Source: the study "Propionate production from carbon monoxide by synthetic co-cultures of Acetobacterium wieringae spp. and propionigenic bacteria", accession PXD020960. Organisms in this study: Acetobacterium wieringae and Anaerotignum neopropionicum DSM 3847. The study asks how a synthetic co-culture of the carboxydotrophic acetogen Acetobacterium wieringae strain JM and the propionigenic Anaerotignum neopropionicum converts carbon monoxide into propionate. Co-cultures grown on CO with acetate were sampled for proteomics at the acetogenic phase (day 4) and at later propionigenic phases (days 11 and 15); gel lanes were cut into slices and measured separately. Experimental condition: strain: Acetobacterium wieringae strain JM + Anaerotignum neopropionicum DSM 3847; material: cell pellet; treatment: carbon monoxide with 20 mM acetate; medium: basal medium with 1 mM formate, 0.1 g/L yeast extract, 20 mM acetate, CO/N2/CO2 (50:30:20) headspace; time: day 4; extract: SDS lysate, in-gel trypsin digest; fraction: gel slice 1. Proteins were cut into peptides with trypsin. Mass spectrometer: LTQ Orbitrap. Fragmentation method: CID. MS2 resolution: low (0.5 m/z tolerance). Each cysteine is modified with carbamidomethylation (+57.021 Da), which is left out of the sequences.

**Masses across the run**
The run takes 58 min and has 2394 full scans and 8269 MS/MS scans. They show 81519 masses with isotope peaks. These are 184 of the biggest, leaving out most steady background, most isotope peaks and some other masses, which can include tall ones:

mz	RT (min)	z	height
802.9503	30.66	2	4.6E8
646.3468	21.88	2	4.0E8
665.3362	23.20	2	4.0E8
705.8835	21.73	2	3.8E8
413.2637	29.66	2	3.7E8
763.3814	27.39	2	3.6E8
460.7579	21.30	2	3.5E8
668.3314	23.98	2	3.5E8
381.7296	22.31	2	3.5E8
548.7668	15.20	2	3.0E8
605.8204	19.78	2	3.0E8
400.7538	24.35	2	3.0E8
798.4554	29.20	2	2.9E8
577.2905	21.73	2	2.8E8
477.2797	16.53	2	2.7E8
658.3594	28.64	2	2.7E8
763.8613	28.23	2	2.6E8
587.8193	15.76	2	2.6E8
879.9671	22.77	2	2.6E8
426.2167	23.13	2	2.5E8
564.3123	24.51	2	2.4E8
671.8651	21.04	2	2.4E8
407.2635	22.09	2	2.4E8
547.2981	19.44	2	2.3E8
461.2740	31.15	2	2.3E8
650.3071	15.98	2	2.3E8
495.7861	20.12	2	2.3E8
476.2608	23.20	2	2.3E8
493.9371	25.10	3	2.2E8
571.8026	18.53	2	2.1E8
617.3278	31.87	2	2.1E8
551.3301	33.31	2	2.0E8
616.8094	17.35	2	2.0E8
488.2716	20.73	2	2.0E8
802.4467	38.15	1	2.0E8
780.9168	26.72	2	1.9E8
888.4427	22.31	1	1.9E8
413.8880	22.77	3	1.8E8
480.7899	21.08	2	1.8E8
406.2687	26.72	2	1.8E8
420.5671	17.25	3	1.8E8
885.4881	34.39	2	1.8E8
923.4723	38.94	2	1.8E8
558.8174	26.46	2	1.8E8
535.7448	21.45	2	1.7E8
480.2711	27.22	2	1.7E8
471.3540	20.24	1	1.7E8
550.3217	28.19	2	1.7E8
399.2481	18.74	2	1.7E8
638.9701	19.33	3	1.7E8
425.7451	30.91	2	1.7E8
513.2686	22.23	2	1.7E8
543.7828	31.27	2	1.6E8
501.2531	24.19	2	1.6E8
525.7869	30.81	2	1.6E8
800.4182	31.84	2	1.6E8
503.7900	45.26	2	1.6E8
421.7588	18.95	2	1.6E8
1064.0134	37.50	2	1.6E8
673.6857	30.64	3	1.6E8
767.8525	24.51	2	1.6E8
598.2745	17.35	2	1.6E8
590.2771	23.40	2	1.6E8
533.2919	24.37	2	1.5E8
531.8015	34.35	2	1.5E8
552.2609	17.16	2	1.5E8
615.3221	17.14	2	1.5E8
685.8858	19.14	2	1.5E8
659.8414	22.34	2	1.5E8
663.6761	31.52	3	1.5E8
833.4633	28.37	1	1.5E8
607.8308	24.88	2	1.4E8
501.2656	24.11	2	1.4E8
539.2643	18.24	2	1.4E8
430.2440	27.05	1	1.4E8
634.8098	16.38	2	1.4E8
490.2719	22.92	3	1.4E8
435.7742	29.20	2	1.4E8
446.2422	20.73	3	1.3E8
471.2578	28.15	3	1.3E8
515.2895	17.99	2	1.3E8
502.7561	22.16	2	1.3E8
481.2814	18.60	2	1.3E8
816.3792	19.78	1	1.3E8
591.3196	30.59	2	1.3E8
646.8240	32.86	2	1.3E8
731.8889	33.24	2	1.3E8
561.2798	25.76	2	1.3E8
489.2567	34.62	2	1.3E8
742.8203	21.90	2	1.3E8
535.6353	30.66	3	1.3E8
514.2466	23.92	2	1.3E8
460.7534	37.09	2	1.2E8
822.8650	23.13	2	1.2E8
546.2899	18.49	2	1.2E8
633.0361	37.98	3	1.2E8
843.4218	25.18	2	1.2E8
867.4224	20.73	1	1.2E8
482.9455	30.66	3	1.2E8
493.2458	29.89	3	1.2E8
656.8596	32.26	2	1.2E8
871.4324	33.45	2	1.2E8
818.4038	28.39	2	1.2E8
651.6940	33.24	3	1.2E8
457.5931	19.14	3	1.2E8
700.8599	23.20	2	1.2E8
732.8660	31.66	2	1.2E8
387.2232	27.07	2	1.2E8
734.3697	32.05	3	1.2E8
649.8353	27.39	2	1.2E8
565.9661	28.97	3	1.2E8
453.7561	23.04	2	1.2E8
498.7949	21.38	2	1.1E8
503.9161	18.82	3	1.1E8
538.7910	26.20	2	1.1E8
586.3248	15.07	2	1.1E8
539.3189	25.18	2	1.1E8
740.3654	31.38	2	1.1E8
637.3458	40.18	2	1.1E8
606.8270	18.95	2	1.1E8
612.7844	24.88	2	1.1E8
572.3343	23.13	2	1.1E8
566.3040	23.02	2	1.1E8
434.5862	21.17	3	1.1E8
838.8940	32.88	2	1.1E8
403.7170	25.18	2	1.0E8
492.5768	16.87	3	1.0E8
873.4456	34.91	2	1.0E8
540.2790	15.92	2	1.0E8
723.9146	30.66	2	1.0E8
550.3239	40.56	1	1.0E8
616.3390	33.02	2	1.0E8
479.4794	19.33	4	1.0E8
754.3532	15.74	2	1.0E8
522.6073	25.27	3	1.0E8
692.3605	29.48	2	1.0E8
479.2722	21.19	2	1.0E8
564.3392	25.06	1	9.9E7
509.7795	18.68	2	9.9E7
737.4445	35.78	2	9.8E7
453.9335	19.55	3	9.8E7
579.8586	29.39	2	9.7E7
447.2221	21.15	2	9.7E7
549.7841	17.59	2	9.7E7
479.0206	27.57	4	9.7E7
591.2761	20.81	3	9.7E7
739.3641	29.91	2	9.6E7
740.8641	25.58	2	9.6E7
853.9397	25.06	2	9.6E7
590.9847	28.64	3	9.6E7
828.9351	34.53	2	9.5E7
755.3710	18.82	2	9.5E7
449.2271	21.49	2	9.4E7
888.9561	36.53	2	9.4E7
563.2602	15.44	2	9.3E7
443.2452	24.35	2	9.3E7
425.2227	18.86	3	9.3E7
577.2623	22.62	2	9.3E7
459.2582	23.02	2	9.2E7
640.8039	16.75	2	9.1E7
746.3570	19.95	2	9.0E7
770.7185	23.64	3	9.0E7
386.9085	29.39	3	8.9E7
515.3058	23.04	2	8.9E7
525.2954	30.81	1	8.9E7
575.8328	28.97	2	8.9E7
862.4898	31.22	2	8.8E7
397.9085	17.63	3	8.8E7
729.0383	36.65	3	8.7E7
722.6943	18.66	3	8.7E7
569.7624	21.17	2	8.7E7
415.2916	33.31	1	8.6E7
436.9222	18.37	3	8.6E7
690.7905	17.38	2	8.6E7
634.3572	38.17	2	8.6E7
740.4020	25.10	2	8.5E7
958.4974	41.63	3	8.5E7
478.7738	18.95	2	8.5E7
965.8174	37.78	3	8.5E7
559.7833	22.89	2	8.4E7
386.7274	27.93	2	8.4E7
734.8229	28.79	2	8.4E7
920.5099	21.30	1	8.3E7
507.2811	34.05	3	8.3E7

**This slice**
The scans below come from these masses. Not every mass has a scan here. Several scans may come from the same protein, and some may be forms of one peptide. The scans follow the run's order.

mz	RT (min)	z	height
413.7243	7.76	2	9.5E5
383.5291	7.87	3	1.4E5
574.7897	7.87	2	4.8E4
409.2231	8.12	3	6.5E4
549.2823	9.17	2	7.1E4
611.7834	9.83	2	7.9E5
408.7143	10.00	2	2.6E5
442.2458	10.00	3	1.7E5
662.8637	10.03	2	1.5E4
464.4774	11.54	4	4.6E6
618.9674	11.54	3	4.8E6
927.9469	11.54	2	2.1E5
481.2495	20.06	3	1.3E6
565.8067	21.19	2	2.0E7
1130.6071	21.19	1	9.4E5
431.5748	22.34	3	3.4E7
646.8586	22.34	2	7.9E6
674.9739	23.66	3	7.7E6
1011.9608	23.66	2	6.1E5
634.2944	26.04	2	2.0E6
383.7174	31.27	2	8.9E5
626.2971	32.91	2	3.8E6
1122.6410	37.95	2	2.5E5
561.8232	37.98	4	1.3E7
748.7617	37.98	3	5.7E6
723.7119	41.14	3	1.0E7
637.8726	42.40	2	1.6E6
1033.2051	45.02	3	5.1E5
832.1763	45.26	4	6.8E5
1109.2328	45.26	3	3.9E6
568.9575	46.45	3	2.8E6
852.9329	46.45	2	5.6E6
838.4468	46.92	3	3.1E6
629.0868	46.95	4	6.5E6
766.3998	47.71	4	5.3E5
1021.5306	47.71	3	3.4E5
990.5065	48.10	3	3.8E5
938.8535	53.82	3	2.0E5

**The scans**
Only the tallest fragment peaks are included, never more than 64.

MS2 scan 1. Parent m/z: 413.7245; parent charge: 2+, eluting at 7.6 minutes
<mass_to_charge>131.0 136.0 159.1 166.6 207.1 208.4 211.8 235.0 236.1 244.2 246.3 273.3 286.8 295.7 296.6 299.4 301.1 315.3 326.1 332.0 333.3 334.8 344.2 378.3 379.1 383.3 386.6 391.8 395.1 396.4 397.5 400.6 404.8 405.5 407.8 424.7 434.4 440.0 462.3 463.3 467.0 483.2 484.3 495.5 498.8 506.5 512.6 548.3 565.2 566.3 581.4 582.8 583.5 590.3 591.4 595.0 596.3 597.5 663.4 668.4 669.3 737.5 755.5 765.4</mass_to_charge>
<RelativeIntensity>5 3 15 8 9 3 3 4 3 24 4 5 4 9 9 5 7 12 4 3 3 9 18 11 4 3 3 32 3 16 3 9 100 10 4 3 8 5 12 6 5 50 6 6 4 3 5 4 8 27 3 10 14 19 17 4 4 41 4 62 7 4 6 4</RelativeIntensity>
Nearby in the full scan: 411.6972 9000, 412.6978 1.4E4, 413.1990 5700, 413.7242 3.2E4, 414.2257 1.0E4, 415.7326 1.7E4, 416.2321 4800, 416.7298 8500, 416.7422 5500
Shortlist:
* ASANPAAPK (99%)
From: a variant or close relative of Translation initiation factor IF-2 (infB, A0ABY6HJ70)
Peaks accounted for:
y2: 244.2
y3: 315.3
y5: 483.2
y6: 597.5
y7: 668.4
y7²⁺: 334.8
y8: 755.5
y8²⁺: 378.3
b2: 159.1
b4: 344.2
b7: 583.5
b4-H2O: 326.1
b7-NH3: 566.3
a2: 131.0
precursor-H2O²⁺: 404.8
y7 iso1: 669.3

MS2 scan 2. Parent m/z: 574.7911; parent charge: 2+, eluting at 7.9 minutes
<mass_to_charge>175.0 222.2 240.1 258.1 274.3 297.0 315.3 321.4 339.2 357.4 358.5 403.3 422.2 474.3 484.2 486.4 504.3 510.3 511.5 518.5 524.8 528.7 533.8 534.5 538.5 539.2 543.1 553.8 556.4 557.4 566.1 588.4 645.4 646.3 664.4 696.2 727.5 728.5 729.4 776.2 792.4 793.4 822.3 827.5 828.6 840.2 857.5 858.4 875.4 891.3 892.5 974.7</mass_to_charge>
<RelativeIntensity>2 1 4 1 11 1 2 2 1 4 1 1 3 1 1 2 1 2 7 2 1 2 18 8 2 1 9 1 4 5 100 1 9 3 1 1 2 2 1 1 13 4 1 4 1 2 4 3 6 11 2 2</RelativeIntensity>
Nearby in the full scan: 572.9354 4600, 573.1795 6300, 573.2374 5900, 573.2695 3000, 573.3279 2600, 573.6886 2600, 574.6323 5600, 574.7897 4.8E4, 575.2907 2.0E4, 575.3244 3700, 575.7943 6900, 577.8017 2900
Shortlist:
* EKVM[Oxidation]GNAEVR (99%)
From: Translation initiation factor IF-2 (infB, A0ABY6HJ70)
Peaks accounted for:
y2: 274.3
y6: 645.4
y7: 792.4
y8: 891.3
b3: 357.4
b8: 875.4
b2-H2O: 240.1
b5-H2O: 543.1
b7-H2O: 728.5
b8-H2O: 857.5
precursor-H2O²⁺: 566.1
b3 iso1: 358.5
y6 iso1: 646.3
y7 iso1: 793.4
y8 iso1: 892.5

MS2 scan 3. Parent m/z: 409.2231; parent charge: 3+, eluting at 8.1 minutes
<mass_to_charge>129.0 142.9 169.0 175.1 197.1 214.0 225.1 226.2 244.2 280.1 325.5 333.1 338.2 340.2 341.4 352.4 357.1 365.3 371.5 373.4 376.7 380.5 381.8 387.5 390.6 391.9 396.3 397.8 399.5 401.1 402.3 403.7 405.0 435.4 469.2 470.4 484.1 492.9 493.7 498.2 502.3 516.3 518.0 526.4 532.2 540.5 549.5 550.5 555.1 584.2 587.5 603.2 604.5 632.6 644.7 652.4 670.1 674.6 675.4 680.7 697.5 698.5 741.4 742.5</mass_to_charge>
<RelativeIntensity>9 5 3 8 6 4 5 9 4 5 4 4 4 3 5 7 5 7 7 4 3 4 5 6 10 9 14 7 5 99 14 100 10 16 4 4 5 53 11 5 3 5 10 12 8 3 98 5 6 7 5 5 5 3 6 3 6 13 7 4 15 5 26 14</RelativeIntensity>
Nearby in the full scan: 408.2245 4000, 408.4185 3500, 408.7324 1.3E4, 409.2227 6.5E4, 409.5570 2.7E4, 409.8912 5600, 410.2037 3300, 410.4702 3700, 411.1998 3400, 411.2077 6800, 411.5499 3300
Shortlist:
* KIDKPGADPER (99%)
From: Translation initiation factor IF-2 (infB, A0ABY6HJ70)
Peaks accounted for:
y1: 175.1
y3: 401.1
y4: 516.3
y7: 741.4
y8²⁺: 435.4
y9²⁺: 492.9
y10²⁺: 549.5
b3: 357.1
b10²⁺: 526.4
y7 iso1: 742.5

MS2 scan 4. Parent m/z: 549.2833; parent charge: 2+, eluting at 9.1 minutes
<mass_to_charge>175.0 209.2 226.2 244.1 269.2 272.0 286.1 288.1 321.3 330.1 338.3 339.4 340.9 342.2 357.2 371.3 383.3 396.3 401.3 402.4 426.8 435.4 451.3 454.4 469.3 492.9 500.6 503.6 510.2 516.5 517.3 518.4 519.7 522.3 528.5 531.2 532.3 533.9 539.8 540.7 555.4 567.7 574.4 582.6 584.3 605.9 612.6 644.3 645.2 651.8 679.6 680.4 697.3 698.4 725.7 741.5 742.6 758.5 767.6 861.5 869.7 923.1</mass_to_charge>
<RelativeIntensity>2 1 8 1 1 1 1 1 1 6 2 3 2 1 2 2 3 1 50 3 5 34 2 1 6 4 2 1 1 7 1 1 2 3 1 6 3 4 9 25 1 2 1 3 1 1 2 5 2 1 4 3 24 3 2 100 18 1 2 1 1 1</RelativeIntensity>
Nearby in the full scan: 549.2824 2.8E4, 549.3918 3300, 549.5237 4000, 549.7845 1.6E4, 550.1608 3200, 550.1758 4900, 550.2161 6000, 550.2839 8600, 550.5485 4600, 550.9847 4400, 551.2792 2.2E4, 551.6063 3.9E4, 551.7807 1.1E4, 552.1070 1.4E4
Relative to scan 3, this peptide measures about 128.10 Da lighter. Shared peaks include that scan's y1, y3, y7, y8²⁺ and y9²⁺.
Shortlist:
* IDKPGADPER (99%)
From: Translation initiation factor IF-2 (infB, A0ABY6HJ70)
Peaks accounted for:
y1: 175.0
y3: 401.3
y6: 644.3
y7: 741.5
y7²⁺: 371.3
y8²⁺: 435.4
y9²⁺: 492.9
b3: 357.2
b6: 582.6
b7: 697.3
y3-H2O: 383.3
b3-H2O: 339.4
precursor-H2O²⁺: 539.8
y3 iso1: 402.4
y6 iso1: 645.2
b7 iso1: 698.4
y7 iso1: 742.6

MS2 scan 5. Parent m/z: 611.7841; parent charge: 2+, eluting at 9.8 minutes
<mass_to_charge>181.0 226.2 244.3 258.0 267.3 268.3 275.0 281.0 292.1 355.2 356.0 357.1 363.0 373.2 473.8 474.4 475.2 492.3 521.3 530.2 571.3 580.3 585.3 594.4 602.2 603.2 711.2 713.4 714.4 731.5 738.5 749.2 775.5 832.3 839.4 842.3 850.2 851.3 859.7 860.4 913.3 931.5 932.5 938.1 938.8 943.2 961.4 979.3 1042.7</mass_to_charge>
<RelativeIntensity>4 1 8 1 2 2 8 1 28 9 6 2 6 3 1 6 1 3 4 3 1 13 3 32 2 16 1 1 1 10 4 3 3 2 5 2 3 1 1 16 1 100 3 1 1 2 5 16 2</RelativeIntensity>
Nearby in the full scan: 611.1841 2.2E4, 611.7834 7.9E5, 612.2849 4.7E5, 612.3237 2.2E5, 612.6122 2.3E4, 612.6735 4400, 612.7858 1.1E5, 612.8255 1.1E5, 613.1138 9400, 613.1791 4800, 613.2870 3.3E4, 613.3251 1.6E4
Shortlist:
* YQAEQETEPK (99%)
From: Translation initiation factor IF-2 (infB, A0ABY6HJ70)
Peaks accounted for:
y2: 244.3
y3: 373.2
y4: 474.4
y6: 731.5
y7: 860.4
y8: 931.5
y9²⁺: 530.2
b2: 292.1
b3: 363.0
b4: 492.3
b6: 749.2
b7: 850.2
b8: 979.3
y3-H2O: 355.2
y5-H2O: 585.3
y9-H2O²⁺: 521.3
b2-NH3: 275.0
b5-H2O: 602.2
b8-H2O: 961.4
b7 iso1: 851.3
y8 iso1: 932.5

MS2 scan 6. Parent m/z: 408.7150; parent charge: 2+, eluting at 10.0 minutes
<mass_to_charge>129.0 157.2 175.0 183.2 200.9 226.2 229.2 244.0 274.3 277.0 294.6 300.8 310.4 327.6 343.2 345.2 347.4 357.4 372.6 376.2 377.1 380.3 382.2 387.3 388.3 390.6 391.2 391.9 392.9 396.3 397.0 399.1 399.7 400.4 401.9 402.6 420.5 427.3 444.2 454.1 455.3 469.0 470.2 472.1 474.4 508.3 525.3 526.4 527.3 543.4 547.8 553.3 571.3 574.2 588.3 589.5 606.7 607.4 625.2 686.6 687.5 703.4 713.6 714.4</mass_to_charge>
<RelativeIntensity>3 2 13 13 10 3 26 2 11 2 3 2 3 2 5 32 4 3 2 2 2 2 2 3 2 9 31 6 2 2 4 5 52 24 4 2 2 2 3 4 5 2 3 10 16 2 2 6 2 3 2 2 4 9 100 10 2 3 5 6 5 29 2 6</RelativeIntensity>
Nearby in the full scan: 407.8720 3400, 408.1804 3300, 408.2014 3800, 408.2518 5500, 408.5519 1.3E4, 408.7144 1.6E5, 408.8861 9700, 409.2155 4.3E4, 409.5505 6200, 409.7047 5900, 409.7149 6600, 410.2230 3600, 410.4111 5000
Shortlist:
* LDNEAVR (99%)
From: Translation initiation factor IF-2 (infB, A0ABY6HJ70)
Peaks accounted for:
y1: 175.0
y2: 274.3
y3: 345.2
y4: 474.4
y5: 588.3
y6: 703.4
b2: 229.2
b3: 343.2
b5: 543.4
y1-H2O: 157.2
y5-NH3: 571.3
b4-NH3: 455.3
b5-H2O: 525.3
b6-NH3: 625.2
precursor-H2O²⁺: 399.7

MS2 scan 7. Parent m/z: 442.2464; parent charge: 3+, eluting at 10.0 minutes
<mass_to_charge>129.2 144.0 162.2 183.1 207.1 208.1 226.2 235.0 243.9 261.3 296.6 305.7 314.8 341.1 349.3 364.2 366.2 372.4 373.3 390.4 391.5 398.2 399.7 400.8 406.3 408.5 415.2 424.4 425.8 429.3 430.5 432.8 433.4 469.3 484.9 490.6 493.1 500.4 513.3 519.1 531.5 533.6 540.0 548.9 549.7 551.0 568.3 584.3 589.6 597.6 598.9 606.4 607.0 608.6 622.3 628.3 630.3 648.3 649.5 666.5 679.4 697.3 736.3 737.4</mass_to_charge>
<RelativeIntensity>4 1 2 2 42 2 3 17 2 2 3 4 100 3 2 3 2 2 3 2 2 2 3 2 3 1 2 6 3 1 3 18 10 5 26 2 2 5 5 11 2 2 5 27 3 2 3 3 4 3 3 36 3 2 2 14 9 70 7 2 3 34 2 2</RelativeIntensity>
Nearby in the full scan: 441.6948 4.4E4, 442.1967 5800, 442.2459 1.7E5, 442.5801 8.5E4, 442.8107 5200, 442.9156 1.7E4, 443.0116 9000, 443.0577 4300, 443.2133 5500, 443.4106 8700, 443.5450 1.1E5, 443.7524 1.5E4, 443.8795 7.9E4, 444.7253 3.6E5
Compared with scan 4, the neutral mass is about 227.17 Da heavier. Shared peaks include scan 4's b7. Moved by the same mass, divided by the ion's charge: that scan's y3 to 628.3 (y5 here), y7²⁺ to 484.9 (y9²⁺ here), y8²⁺ to 548.9 (y10²⁺ here), y9²⁺ to 606.4 (y11²⁺ here).
Shortlist:
* IDKPGADPERVK (99%)
From: Translation initiation factor IF-2 (infB, A0ABY6HJ70)
Peaks accounted for:
y5: 628.3
y5²⁺: 314.8
y9²⁺: 484.9
y10²⁺: 548.9
y11²⁺: 606.4
b7: 697.3
y4-H2O: 513.3

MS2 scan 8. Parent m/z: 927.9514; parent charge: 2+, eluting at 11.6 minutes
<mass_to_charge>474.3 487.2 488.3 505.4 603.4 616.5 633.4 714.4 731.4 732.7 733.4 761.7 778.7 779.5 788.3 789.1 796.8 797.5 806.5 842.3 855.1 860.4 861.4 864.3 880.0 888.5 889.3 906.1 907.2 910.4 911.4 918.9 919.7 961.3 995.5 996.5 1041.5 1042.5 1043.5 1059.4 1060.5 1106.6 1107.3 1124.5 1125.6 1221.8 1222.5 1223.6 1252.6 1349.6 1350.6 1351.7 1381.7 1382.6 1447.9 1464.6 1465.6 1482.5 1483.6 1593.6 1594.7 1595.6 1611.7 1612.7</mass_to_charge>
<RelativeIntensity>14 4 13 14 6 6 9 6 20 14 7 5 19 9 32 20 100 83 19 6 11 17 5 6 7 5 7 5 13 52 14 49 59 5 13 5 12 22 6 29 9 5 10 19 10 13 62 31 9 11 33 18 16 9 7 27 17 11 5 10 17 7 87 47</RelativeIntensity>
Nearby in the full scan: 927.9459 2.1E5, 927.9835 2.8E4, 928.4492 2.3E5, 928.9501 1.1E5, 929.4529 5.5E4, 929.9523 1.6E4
Relative to scan 5, this peptide measures about 632.33 Da heavier. Shared peaks include scan 5's y4, y6 and y7. Moved by the same mass: that scan's b3 to 995.5 (b8 here), b4 to 1124.5 (b9 here), b6 to 1381.7 (b11 here), b8 to 1611.7 (b13 here).
Shortlist:
* FDKNKYQAEQETEPK (99%)
From: Translation initiation factor IF-2 (infB, A0ABY6HJ70)
Peaks accounted for:
y4: 474.3
y5: 603.4
y6: 731.4
y7: 860.4
y9: 1059.4
y10: 1222.5
y11: 1350.6
y12: 1464.6
y13²⁺: 796.8
b4: 505.4
b5: 633.4
b8: 995.5
b9: 1124.5
b10: 1252.6
b11: 1381.7
b13: 1611.7
b13²⁺: 806.5
y6-NH3: 714.4
y7-H2O: 842.3
y9-H2O: 1041.5
y9-NH3: 1042.5
b4-H2O: 487.2
b4-NH3: 488.3
b5-NH3: 616.5
b9-H2O: 1106.6
b13-H2O: 1593.6
b13-NH3: 1594.7
precursor-H2O²⁺: 918.9
y7 iso1: 861.4
b8 iso1: 996.5
y9-NH3 iso1: 1043.5
y9 iso1: 1060.5
b9 iso1: 1125.6
y10 iso1: 1223.6
y11 iso1: 1351.7
b11 iso1: 1382.6
b13-NH3 iso1: 1595.6
b13 iso1: 1612.7

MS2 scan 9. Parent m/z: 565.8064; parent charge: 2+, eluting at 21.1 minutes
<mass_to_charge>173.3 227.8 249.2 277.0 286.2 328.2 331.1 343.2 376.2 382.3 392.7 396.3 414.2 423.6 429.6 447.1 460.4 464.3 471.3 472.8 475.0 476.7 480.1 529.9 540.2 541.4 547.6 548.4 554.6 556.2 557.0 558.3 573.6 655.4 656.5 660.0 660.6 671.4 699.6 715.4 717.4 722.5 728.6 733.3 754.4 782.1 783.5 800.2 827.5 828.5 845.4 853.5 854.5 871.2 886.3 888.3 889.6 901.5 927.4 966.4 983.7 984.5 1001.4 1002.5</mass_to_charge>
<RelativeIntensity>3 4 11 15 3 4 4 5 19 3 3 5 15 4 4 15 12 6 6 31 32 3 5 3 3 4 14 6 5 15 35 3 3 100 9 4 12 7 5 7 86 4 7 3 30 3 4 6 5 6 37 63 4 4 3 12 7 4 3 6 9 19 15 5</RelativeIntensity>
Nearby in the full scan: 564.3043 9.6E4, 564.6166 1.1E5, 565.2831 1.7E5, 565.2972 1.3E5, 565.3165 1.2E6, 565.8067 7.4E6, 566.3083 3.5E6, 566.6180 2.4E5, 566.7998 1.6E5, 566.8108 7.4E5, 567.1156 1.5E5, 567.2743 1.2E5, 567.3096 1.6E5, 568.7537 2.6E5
Shortlist:
* ADVQGSIEAIK (99%)
From: Translation initiation factor IF-2 (infB, A0ABY6HJ70)
Peaks accounted for:
y4: 460.4
y6: 660.6
y7: 717.4
y8: 845.4
y9²⁺: 472.8
b3: 286.2
b4: 414.2
b5: 471.3
b7: 671.4
b10: 984.5
y7-H2O: 699.6
y8-H2O: 827.5
y8-NH3: 828.5
b4-H2O: 396.3
b6-H2O: 540.2
b8-NH3: 783.5
b9-H2O: 853.5
b10-H2O: 966.4
precursor-H2O²⁺: 557.0

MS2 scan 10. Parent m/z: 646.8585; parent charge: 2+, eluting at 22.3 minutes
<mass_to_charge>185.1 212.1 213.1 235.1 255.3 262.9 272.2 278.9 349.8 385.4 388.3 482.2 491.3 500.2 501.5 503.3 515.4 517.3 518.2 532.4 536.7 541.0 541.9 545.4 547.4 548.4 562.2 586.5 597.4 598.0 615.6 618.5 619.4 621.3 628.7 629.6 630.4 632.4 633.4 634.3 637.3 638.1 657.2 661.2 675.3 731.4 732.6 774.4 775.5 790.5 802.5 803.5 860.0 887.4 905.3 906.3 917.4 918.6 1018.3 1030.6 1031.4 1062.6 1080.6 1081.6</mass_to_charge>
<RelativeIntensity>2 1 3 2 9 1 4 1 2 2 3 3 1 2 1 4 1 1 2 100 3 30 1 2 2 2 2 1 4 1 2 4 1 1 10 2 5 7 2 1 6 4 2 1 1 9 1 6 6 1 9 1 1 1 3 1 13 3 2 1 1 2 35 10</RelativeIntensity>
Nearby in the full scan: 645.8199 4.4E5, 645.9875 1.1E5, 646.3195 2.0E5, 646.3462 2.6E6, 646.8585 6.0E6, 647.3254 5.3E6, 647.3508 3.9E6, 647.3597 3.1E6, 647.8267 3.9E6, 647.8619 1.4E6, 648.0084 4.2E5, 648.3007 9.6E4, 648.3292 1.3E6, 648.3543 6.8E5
Shortlist:
* VIYDAVEDIKK (99%)
From: Translation initiation factor IF-2 (infB, A0ABY6HJ70)
Peaks accounted for:
y3: 388.3
y4: 503.3
y5: 632.4
y6: 731.4
y7: 802.5
y8: 917.4
y9: 1080.6
y9²⁺: 541.0
y10²⁺: 597.4
b2: 213.1
b5: 562.2
y6 iso1: 732.6
y7 iso1: 803.5
y8 iso1: 918.6
y9 iso1: 1081.6

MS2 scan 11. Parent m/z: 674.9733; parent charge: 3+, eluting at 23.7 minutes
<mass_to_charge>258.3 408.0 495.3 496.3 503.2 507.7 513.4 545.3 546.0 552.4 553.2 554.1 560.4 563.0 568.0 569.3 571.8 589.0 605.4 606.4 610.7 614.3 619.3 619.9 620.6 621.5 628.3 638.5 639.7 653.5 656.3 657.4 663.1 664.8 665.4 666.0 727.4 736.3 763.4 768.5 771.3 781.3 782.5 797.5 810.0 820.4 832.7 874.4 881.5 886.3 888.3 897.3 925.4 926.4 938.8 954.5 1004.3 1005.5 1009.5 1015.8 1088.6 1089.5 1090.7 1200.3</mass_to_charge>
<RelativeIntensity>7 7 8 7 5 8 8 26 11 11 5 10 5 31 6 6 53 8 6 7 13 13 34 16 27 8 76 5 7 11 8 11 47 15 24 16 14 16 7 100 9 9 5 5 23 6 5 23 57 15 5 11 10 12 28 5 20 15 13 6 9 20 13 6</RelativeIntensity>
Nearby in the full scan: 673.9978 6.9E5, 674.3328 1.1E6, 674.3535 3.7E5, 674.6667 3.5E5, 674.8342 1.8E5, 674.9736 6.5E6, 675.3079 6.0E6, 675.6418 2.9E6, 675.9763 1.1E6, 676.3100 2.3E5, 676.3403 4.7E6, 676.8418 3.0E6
Shortlist:
* NHM[Oxidation]SALTDQQISEFEEK (99%)
From: Translation initiation factor IF-2 (infB, A0ABY6HJ70)
Peaks accounted for:
y4: 552.4
y6: 768.5
y7: 881.5
y8: 1009.5
y9²⁺: 569.3
b7: 771.3
b9²⁺: 507.7
b10²⁺: 571.8
b11²⁺: 628.3
b13²⁺: 736.3
b14²⁺: 810.0
b15²⁺: 874.4
y2-H2O: 258.3
y9-H2O²⁺: 560.4
b10-H2O²⁺: 563.0
b11-H2O²⁺: 619.3
b12-H2O²⁺: 663.1
b13-H2O²⁺: 727.4
b8 or y15²⁺: 886.3
y4 iso1: 553.2

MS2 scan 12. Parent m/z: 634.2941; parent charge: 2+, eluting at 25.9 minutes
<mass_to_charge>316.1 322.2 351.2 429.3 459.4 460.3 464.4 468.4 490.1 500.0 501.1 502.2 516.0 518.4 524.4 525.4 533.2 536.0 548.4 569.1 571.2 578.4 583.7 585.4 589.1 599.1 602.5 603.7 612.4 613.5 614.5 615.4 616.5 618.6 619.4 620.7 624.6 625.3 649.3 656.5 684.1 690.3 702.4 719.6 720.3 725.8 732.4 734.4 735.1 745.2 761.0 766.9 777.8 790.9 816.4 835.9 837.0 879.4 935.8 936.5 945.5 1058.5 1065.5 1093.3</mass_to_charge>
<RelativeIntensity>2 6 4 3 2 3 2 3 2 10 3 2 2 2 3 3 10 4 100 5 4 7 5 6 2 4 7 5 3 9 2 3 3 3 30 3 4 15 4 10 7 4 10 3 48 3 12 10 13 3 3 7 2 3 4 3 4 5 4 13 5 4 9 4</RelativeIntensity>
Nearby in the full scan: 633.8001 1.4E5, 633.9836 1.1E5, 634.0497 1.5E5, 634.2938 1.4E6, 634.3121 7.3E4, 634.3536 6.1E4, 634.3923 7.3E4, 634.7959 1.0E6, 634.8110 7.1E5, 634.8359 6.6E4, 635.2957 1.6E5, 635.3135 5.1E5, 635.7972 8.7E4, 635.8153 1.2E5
Shortlist:
* AMEGM[Oxidation]LAPEFR (99%)
From: Translation initiation factor IF-2 (infB, A0ABY6HJ70)
Peaks accounted for:
y2: 322.2
y4: 548.4
y5: 619.4
y6: 732.4
y7: 879.4
y8: 936.5
y9: 1065.5
y9²⁺: 533.2
b6: 649.3
b7: 720.3
b7-H2O: 702.4
precursor-H2O²⁺: 625.3

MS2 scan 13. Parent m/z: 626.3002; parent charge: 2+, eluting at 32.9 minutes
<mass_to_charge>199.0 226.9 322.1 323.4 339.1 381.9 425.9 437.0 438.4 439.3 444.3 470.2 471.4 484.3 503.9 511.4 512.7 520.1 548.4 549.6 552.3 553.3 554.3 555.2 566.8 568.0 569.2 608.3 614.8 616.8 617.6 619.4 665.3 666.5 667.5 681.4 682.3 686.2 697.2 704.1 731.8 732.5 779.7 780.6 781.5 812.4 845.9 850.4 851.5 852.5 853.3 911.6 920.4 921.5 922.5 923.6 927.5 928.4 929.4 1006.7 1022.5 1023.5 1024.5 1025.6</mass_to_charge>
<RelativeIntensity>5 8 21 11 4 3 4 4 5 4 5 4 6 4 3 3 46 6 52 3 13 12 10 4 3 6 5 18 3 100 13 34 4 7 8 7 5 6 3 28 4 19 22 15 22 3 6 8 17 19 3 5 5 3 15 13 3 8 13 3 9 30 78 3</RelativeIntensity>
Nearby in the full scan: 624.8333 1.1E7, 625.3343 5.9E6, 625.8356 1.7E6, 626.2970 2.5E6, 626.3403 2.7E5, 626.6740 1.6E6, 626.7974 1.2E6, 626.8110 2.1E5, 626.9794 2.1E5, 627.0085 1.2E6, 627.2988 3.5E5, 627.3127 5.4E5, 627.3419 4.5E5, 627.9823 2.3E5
Compared with scan 12, the neutral mass is about 15.99 Da lighter. Shared peaks include that scan's y2, y4, y5 and y6.
Shortlist:
* AMEGMLAPEFR (95%)
From: Translation initiation factor IF-2 (infB, A0ABY6HJ70)
Peaks accounted for:
y2: 322.1
y4: 548.4
y5: 619.4
y6: 732.5
b5: 520.1

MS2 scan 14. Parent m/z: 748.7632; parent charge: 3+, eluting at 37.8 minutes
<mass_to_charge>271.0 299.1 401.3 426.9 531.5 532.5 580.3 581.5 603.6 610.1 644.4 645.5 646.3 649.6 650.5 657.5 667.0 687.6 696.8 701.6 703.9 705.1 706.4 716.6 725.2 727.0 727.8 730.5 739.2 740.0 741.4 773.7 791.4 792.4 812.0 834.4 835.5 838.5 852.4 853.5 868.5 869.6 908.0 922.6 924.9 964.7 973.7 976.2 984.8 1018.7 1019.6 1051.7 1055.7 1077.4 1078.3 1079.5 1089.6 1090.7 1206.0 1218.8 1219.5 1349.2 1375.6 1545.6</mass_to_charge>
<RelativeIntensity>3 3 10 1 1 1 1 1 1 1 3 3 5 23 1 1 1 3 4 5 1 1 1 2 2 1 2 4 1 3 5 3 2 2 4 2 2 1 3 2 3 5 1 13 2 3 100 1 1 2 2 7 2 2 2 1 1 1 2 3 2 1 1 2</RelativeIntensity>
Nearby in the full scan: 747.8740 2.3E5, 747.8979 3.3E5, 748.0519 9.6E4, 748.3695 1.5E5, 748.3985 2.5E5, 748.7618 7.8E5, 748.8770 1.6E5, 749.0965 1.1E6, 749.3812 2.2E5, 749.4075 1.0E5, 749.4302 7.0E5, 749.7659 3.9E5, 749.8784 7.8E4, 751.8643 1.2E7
Compared with scan 4, this peptide measures about 1146.72 Da heavier. Shared peaks include that scan's y3, y6 and y7.
Shortlist:
* AAGVPILVAINKIDKPGADPER (99%)
From: Translation initiation factor IF-2 (infB, A0ABY6HJ70)
Peaks accounted for:
y3: 401.3
y6: 644.4
y7: 741.4
y8: 869.6
y15²⁺: 812.0
y16²⁺: 868.5
y18²⁺: 973.7
y18³⁺: 649.6
y20²⁺: 1051.7
y20³⁺: 701.6
b4: 299.1
b11: 1019.6
b19²⁺: 922.6
y8-NH3: 852.4
y18-H2O²⁺: 964.7
y8-NH3 iso1: 853.5

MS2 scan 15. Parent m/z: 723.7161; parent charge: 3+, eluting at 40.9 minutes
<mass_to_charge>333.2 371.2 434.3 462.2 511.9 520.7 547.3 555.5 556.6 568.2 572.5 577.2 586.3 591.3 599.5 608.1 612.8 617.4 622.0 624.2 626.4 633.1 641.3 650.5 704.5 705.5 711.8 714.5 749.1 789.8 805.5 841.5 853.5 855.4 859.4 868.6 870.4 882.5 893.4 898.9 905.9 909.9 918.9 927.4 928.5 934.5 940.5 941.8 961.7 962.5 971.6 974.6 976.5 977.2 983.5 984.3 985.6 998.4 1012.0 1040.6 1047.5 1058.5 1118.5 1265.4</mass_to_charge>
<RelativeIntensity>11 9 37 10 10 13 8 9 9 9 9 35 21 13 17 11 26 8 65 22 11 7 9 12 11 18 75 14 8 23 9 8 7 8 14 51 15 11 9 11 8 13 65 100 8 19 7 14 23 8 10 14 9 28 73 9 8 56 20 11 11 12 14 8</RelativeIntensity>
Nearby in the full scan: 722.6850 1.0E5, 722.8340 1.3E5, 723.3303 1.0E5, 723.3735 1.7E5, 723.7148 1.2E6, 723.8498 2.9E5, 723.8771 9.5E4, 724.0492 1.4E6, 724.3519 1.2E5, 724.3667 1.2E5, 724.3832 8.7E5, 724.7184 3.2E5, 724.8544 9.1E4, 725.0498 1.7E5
Shortlist:
* EVFKIPSVGTIAGCYITEGK (99%)
From: Translation initiation factor IF-2 (infB, A0ABY6HJ70)
Peaks accounted for:
y3: 333.2
y4: 434.3
y5: 547.3
y7: 870.4
y8: 927.4
y9: 998.4
y10²⁺: 556.6
b5: 617.4
b6: 714.5
b10: 1058.5
b11²⁺: 586.3
b12²⁺: 622.0
b13²⁺: 650.5
b16²⁺: 868.6
b17²⁺: 918.9
b18²⁺: 983.5
y7-NH3: 853.5
b5-H2O: 599.5
b8-H2O: 882.5
b9-NH3: 940.5
b10-H2O: 1040.6
b18-H2O²⁺: 974.6
y8 iso1: 928.5

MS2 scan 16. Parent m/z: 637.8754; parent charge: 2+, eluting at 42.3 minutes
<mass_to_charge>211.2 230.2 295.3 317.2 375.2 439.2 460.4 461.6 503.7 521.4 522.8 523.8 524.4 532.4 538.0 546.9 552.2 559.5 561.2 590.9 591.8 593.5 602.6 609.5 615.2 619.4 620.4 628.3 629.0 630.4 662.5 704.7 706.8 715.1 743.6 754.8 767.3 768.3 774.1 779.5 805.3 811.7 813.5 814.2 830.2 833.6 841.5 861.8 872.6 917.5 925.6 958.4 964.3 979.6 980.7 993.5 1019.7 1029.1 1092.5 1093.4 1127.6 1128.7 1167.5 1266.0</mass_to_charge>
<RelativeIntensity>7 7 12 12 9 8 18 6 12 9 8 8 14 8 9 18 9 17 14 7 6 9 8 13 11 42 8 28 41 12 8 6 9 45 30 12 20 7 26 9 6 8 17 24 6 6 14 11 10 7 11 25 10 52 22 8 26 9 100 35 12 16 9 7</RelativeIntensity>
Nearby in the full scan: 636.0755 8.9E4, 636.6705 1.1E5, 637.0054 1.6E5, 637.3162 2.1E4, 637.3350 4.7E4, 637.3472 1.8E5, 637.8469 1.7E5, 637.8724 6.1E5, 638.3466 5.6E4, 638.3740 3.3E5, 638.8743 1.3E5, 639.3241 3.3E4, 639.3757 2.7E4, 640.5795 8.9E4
Shortlist:
* AALFEIEAIAVK (99%)
From: Putative reactive intermediate deaminase TdcF (tdcF, A0A1F2PGG1)
Peaks accounted for:
y3: 317.2
y6: 630.4
y7: 743.6
y8: 872.6
y9: 1019.7
y11²⁺: 602.6
b5: 532.4
b9: 958.4
b11: 1128.7
a4: 375.2
precursor-H2O²⁺: 629.0

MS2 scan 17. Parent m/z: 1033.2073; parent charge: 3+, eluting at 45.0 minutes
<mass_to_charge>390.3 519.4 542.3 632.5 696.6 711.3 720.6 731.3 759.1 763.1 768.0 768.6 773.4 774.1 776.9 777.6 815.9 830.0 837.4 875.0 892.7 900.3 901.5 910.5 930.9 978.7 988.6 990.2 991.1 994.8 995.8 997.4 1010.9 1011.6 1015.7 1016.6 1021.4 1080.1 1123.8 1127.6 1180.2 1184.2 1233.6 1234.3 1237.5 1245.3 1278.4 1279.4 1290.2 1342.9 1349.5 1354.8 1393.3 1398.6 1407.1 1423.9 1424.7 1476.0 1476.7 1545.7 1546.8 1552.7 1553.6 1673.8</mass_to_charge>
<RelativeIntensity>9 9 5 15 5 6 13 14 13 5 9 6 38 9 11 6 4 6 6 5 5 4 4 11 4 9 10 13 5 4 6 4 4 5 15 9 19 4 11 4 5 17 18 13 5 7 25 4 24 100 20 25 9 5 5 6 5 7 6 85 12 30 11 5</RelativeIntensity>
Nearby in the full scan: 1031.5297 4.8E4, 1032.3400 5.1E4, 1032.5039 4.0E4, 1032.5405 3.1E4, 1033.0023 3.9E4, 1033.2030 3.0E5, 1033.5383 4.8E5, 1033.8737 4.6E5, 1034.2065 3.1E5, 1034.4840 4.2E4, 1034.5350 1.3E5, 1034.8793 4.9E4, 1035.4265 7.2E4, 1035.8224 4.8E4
Shortlist:
* KAGPSTPVEISGLSDIPVAGDDFIVLENEK (99%)
From: Translation initiation factor IF-2 (infB, A0ABY6HJ70)
Peaks accounted for:
y3: 390.3
y5: 632.5
y6: 731.3
y12: 1349.5
y14: 1545.7
y14²⁺: 773.4
y15²⁺: 830.0
y17²⁺: 930.9
b6: 542.3
b13: 1237.5
b15²⁺: 720.6
b16: 1552.7
b16²⁺: 776.9
b18²⁺: 875.0
b19²⁺: 910.5
b23²⁺: 1127.6
b24²⁺: 1184.2
b25²⁺: 1233.6
b26²⁺: 1290.2
b27²⁺: 1354.8
b15-H2O²⁺: 711.3
b16-H2O²⁺: 768.0
b19-H2O²⁺: 901.5
y11 or y24²⁺: 1278.4
y14 iso1: 1546.8
b16 iso1: 1553.6

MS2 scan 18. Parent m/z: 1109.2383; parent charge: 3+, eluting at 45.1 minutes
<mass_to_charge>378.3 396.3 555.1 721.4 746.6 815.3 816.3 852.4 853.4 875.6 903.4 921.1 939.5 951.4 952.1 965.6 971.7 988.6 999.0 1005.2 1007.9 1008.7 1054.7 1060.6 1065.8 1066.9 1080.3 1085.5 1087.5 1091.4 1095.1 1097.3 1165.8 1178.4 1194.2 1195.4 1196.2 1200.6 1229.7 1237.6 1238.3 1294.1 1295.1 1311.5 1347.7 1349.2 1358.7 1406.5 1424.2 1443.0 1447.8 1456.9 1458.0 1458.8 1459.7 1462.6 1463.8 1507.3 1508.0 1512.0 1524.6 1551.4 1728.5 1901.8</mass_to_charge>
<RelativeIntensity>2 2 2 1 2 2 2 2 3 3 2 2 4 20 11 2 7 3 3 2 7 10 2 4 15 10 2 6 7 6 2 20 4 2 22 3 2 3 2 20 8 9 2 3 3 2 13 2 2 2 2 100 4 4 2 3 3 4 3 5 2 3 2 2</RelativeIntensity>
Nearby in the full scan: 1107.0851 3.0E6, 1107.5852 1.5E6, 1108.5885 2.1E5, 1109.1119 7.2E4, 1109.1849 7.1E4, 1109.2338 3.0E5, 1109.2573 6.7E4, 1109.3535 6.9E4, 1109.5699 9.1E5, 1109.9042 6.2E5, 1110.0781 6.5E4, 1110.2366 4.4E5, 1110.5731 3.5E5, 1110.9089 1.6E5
Shortlist:
* AGPSTPVEISGLSDIPVAGDDFIVLENEKEAR (99%)
From: Translation initiation factor IF-2 (infB, A0ABY6HJ70)
Peaks accounted for:
y8: 988.6
y9: 1087.5
y10: 1200.6
y12: 1462.6
y15²⁺: 853.4
y17: 1901.8
y17²⁺: 951.4
y18²⁺: 1007.9
y19²⁺: 1065.8
y21²⁺: 1165.8
y22²⁺: 1194.2
y23²⁺: 1237.6
y24²⁺: 1294.1
y25²⁺: 1358.7
y27²⁺: 1456.9
y28²⁺: 1507.3
b9: 852.4
b10: 939.5
b14: 1311.5
y18-H2O²⁺: 999.0
y27-H2O²⁺: 1447.8

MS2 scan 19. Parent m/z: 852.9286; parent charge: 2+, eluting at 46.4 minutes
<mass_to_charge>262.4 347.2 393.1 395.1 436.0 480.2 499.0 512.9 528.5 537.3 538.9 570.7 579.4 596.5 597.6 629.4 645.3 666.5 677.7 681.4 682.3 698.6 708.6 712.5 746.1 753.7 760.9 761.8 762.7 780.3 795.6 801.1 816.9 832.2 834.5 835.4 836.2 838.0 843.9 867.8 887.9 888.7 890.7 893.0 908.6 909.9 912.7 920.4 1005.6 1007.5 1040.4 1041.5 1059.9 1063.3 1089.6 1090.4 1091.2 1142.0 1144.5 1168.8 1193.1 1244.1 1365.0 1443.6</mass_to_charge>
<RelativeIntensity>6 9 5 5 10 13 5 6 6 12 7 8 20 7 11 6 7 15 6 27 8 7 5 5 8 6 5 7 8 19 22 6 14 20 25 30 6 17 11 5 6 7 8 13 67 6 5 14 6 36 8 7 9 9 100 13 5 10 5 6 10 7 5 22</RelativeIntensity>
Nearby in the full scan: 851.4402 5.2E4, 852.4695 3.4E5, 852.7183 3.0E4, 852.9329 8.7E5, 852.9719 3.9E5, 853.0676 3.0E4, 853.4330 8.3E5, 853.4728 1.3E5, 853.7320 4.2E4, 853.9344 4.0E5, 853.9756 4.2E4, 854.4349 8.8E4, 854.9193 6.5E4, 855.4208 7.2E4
Shortlist:
* GLDNLNAVLEEAGFSR (90%)
From: Putative reactive intermediate deaminase TdcF (tdcF, A0A1F2PGG1)
Peaks accounted for:
y2: 262.4
y5: 537.3
y6: 666.5
y7: 795.6
y8: 908.6
y9: 1007.5
b7: 698.6
b11: 1168.8
b14: 1443.6
y8-H2O: 890.7
b7-NH3: 681.4
precursor-H2O²⁺: 843.9
b7-NH3 iso1: 682.3

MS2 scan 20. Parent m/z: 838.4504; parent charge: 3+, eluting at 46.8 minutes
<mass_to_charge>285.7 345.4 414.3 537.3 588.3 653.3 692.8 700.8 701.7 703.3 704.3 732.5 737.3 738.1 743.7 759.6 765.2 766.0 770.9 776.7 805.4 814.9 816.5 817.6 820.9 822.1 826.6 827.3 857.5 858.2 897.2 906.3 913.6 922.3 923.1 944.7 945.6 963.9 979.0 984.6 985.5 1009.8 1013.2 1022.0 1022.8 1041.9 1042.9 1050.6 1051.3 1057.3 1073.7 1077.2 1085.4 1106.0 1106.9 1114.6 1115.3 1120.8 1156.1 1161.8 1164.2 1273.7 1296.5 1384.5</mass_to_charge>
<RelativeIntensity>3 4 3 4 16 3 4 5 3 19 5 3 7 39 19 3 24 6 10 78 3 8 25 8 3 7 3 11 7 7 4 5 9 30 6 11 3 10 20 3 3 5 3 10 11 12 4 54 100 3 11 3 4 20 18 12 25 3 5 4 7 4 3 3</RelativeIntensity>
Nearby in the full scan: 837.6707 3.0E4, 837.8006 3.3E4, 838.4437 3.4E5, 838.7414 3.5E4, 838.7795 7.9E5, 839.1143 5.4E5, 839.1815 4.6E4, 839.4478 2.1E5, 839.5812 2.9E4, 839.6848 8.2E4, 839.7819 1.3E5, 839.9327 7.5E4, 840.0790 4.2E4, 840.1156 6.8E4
Relative to scan 9, the neutral mass is about 1382.73 Da heavier. The peaks in common include scan 9's b4 and b10. Moved by the same mass, divided by the ion's charge: scan 9's y9²⁺ to 1164.2 (y21²⁺ here).
Shortlist:
* ADVQGSIEAIKQSLEKLDNEAVR (99%)
From: Translation initiation factor IF-2 (infB, A0ABY6HJ70)
Peaks accounted for:
y3: 345.4
y5: 588.3
y6: 703.3
y7: 816.5
y8: 944.7
y9: 1073.7
y9²⁺: 537.3
y11: 1273.7
y13²⁺: 765.2
y14²⁺: 822.1
y15²⁺: 857.5
y16²⁺: 922.3
y17²⁺: 979.0
y18²⁺: 1022.0
y19²⁺: 1050.6
y20²⁺: 1114.6
y20³⁺: 743.7
y21²⁺: 1164.2
y22³⁺: 814.9
b4: 414.3
b10: 984.6
b17²⁺: 906.3
b18²⁺: 963.9
b21²⁺: 1120.8
y19-H2O²⁺: 1041.9
b7-H2O: 653.3
y21³⁺ or b15-H2O²⁺: 776.7
y20-H2O²⁺ or y20-NH3²⁺: 1106.0
y6 iso1: 704.3
y7 iso1: 817.6
y8 iso1: 945.6

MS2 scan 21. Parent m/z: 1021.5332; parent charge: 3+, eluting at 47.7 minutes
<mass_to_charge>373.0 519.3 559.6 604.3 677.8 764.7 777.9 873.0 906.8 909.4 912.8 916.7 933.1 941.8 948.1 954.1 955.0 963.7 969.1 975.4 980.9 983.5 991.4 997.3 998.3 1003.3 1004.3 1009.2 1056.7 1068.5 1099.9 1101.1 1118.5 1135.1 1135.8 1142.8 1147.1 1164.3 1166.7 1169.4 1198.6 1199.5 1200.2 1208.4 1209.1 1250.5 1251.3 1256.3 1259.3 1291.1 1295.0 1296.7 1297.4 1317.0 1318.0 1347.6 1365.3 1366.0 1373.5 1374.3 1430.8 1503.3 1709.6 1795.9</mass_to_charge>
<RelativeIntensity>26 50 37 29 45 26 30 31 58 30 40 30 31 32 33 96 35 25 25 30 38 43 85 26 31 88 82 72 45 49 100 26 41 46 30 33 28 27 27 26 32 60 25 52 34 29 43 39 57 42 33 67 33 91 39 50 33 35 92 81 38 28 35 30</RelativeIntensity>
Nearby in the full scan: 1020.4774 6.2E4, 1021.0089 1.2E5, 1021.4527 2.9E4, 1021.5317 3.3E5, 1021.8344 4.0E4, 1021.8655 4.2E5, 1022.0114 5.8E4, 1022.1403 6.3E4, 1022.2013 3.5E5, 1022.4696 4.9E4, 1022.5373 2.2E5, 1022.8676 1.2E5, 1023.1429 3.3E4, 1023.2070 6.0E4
Shortlist:
* GAQITDIAVLVVAADDGVM[Oxidation]PQTVEAINHAK (90%)
From: Translation initiation factor IF-2 (infB, A0ABY6HJ70)
Peaks accounted for:
y11²⁺: 604.3
y17²⁺: 906.8
y18²⁺: 941.8
y19²⁺: 991.4
y22²⁺: 1147.1
y25²⁺: 1296.7
y26²⁺: 1347.6
y29²⁺: 1503.3

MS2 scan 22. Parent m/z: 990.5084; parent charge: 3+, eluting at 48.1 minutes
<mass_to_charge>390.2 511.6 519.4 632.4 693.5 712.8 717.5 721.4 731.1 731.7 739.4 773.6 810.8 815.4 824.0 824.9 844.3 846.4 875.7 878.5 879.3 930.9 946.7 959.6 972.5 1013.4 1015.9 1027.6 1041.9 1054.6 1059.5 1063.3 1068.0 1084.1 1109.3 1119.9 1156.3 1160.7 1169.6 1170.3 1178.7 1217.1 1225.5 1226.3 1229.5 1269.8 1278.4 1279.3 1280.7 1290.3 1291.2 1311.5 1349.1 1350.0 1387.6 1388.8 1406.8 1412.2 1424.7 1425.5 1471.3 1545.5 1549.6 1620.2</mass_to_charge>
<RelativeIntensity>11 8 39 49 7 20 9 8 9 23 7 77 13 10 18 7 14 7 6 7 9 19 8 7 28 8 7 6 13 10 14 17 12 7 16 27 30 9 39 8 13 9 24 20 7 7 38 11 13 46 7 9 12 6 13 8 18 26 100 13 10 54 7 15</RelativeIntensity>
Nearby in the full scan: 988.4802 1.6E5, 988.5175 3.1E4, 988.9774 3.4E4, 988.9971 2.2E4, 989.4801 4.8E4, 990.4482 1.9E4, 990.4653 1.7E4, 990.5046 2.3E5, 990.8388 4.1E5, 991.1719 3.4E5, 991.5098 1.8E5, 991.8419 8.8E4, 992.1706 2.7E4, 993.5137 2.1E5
Compared with scan 17, this peptide measures about 128.10 Da lighter. Recurring here: scan 17's y3, y5, y14, y14²⁺ and y17²⁺. Shifted by that mass, divided by the ion's charge: that scan's b13 to 1109.3 (b12 here), b16 to 1424.7 (b15 here), b16²⁺ to 712.8 (b15²⁺ here), b18²⁺ to 810.8 (b17²⁺ here), b19²⁺ to 846.4 (b18²⁺ here).
Shortlist:
* AGPSTPVEISGLSDIPVAGDDFIVLENEK (99%)
From: Translation initiation factor IF-2 (infB, A0ABY6HJ70)
Peaks accounted for:
y3: 390.2
y4: 519.4
y5: 632.4
y7: 844.3
y11: 1278.4
y14: 1545.5
y14²⁺: 773.6
y17²⁺: 930.9
y19²⁺: 1015.9
y20²⁺: 1059.5
b8: 739.4
b12: 1109.3
b14: 1311.5
b15: 1424.7
b15²⁺: 712.8
b17²⁺: 810.8
b18²⁺: 846.4
b22²⁺: 1063.3
b23²⁺: 1119.9
b24²⁺: 1169.6
b26²⁺: 1290.3
y16-H2O²⁺: 878.5
y24-H2O²⁺: 1269.8
b8-H2O: 721.4
b22-H2O²⁺: 1054.6
b24-H2O²⁺: 1160.7
b25-H2O²⁺: 1217.1
b28²⁺ or y27-H2O²⁺: 1412.2
y11 iso1: 1279.3
b15 iso1: 1425.5

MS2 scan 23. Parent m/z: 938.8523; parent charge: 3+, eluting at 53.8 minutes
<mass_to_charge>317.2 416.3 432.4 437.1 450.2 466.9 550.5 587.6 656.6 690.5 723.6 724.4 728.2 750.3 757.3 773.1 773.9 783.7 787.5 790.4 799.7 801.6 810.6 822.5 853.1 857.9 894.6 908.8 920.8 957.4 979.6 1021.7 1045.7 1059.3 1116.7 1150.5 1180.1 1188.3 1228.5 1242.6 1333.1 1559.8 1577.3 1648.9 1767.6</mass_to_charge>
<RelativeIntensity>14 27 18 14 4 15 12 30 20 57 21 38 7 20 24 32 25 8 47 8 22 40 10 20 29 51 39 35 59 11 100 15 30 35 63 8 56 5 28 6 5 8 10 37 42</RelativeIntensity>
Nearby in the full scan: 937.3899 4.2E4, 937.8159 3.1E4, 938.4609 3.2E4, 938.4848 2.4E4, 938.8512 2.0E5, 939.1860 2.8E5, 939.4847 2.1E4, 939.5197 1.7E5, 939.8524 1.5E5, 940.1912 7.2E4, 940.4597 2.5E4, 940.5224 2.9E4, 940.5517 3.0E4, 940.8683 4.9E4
Shortlist: no reliable match

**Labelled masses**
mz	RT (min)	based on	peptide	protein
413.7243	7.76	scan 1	ASANPAAPK	a variant or close relative of infB
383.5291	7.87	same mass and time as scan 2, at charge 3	EKVM[Oxidation]GNAEVR	infB
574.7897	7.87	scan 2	EKVM[Oxidation]GNAEVR	infB
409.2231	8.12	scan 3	KIDKPGADPER	infB
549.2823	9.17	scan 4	IDKPGADPER	infB
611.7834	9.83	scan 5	YQAEQETEPK	infB
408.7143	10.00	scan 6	LDNEAVR	infB
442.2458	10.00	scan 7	IDKPGADPERVK	infB
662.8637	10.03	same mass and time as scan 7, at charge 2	IDKPGADPERVK	infB
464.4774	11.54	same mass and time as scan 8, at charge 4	FDKNKYQAEQETEPK	infB
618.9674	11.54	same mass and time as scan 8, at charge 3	FDKNKYQAEQETEPK	infB
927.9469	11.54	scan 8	FDKNKYQAEQETEPK	infB
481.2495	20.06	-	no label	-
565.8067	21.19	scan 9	ADVQGSIEAIK	infB
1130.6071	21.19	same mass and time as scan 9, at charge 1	ADVQGSIEAIK	infB
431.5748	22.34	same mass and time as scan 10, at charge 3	VIYDAVEDIKK	infB
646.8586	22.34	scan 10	VIYDAVEDIKK	infB
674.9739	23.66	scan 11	NHM[Oxidation]SALTDQQISEFEEK	infB
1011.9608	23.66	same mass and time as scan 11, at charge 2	NHM[Oxidation]SALTDQQISEFEEK	infB
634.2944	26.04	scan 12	AMEGM[Oxidation]LAPEFR	infB
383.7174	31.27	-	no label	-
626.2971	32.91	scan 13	AMEGMLAPEFR	infB
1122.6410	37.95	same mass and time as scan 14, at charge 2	AAGVPILVAINKIDKPGADPER	infB
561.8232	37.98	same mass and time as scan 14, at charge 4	AAGVPILVAINKIDKPGADPER	infB
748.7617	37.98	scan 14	AAGVPILVAINKIDKPGADPER	infB
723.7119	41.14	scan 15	EVFKIPSVGTIAGCYITEGK	infB
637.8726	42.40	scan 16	AALFEIEAIAVK	tdcF
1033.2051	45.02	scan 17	KAGPSTPVEISGLSDIPVAGDDFIVLENEK	infB
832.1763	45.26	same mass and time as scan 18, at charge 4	AGPSTPVEISGLSDIPVAGDDFIVLENEKEAR	infB
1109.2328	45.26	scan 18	AGPSTPVEISGLSDIPVAGDDFIVLENEKEAR	infB
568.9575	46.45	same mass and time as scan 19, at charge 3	GLDNLNAVLEEAGFSR	tdcF
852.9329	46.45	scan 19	GLDNLNAVLEEAGFSR	tdcF
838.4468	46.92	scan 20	ADVQGSIEAIKQSLEKLDNEAVR	infB
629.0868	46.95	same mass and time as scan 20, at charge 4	ADVQGSIEAIKQSLEKLDNEAVR	infB
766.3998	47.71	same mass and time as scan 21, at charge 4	GAQITDIAVLVVAADDGVM[Oxidation]PQTVEAINHAK	infB
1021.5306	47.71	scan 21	GAQITDIAVLVVAADDGVM[Oxidation]PQTVEAINHAK	infB
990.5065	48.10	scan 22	AGPSTPVEISGLSDIPVAGDDFIVLENEK	infB
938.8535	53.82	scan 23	no label	-

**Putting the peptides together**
- Scans 1, 2, 3, 4, 5, 6, 7, 8, 9, 10, 11, 12, 13, 14, 15, 17, 18, 20, 21 and 22: 19 peptides of Translation initiation factor IF-2 (infB, A0ABY6HJ70) or of its close relatives.
- Scans 16 and 19: 2 peptides of Putative reactive intermediate deaminase TdcF (tdcF, A0A1F2PGG1). These scans cover residues 54-69 and 116-127 of its 127 residues.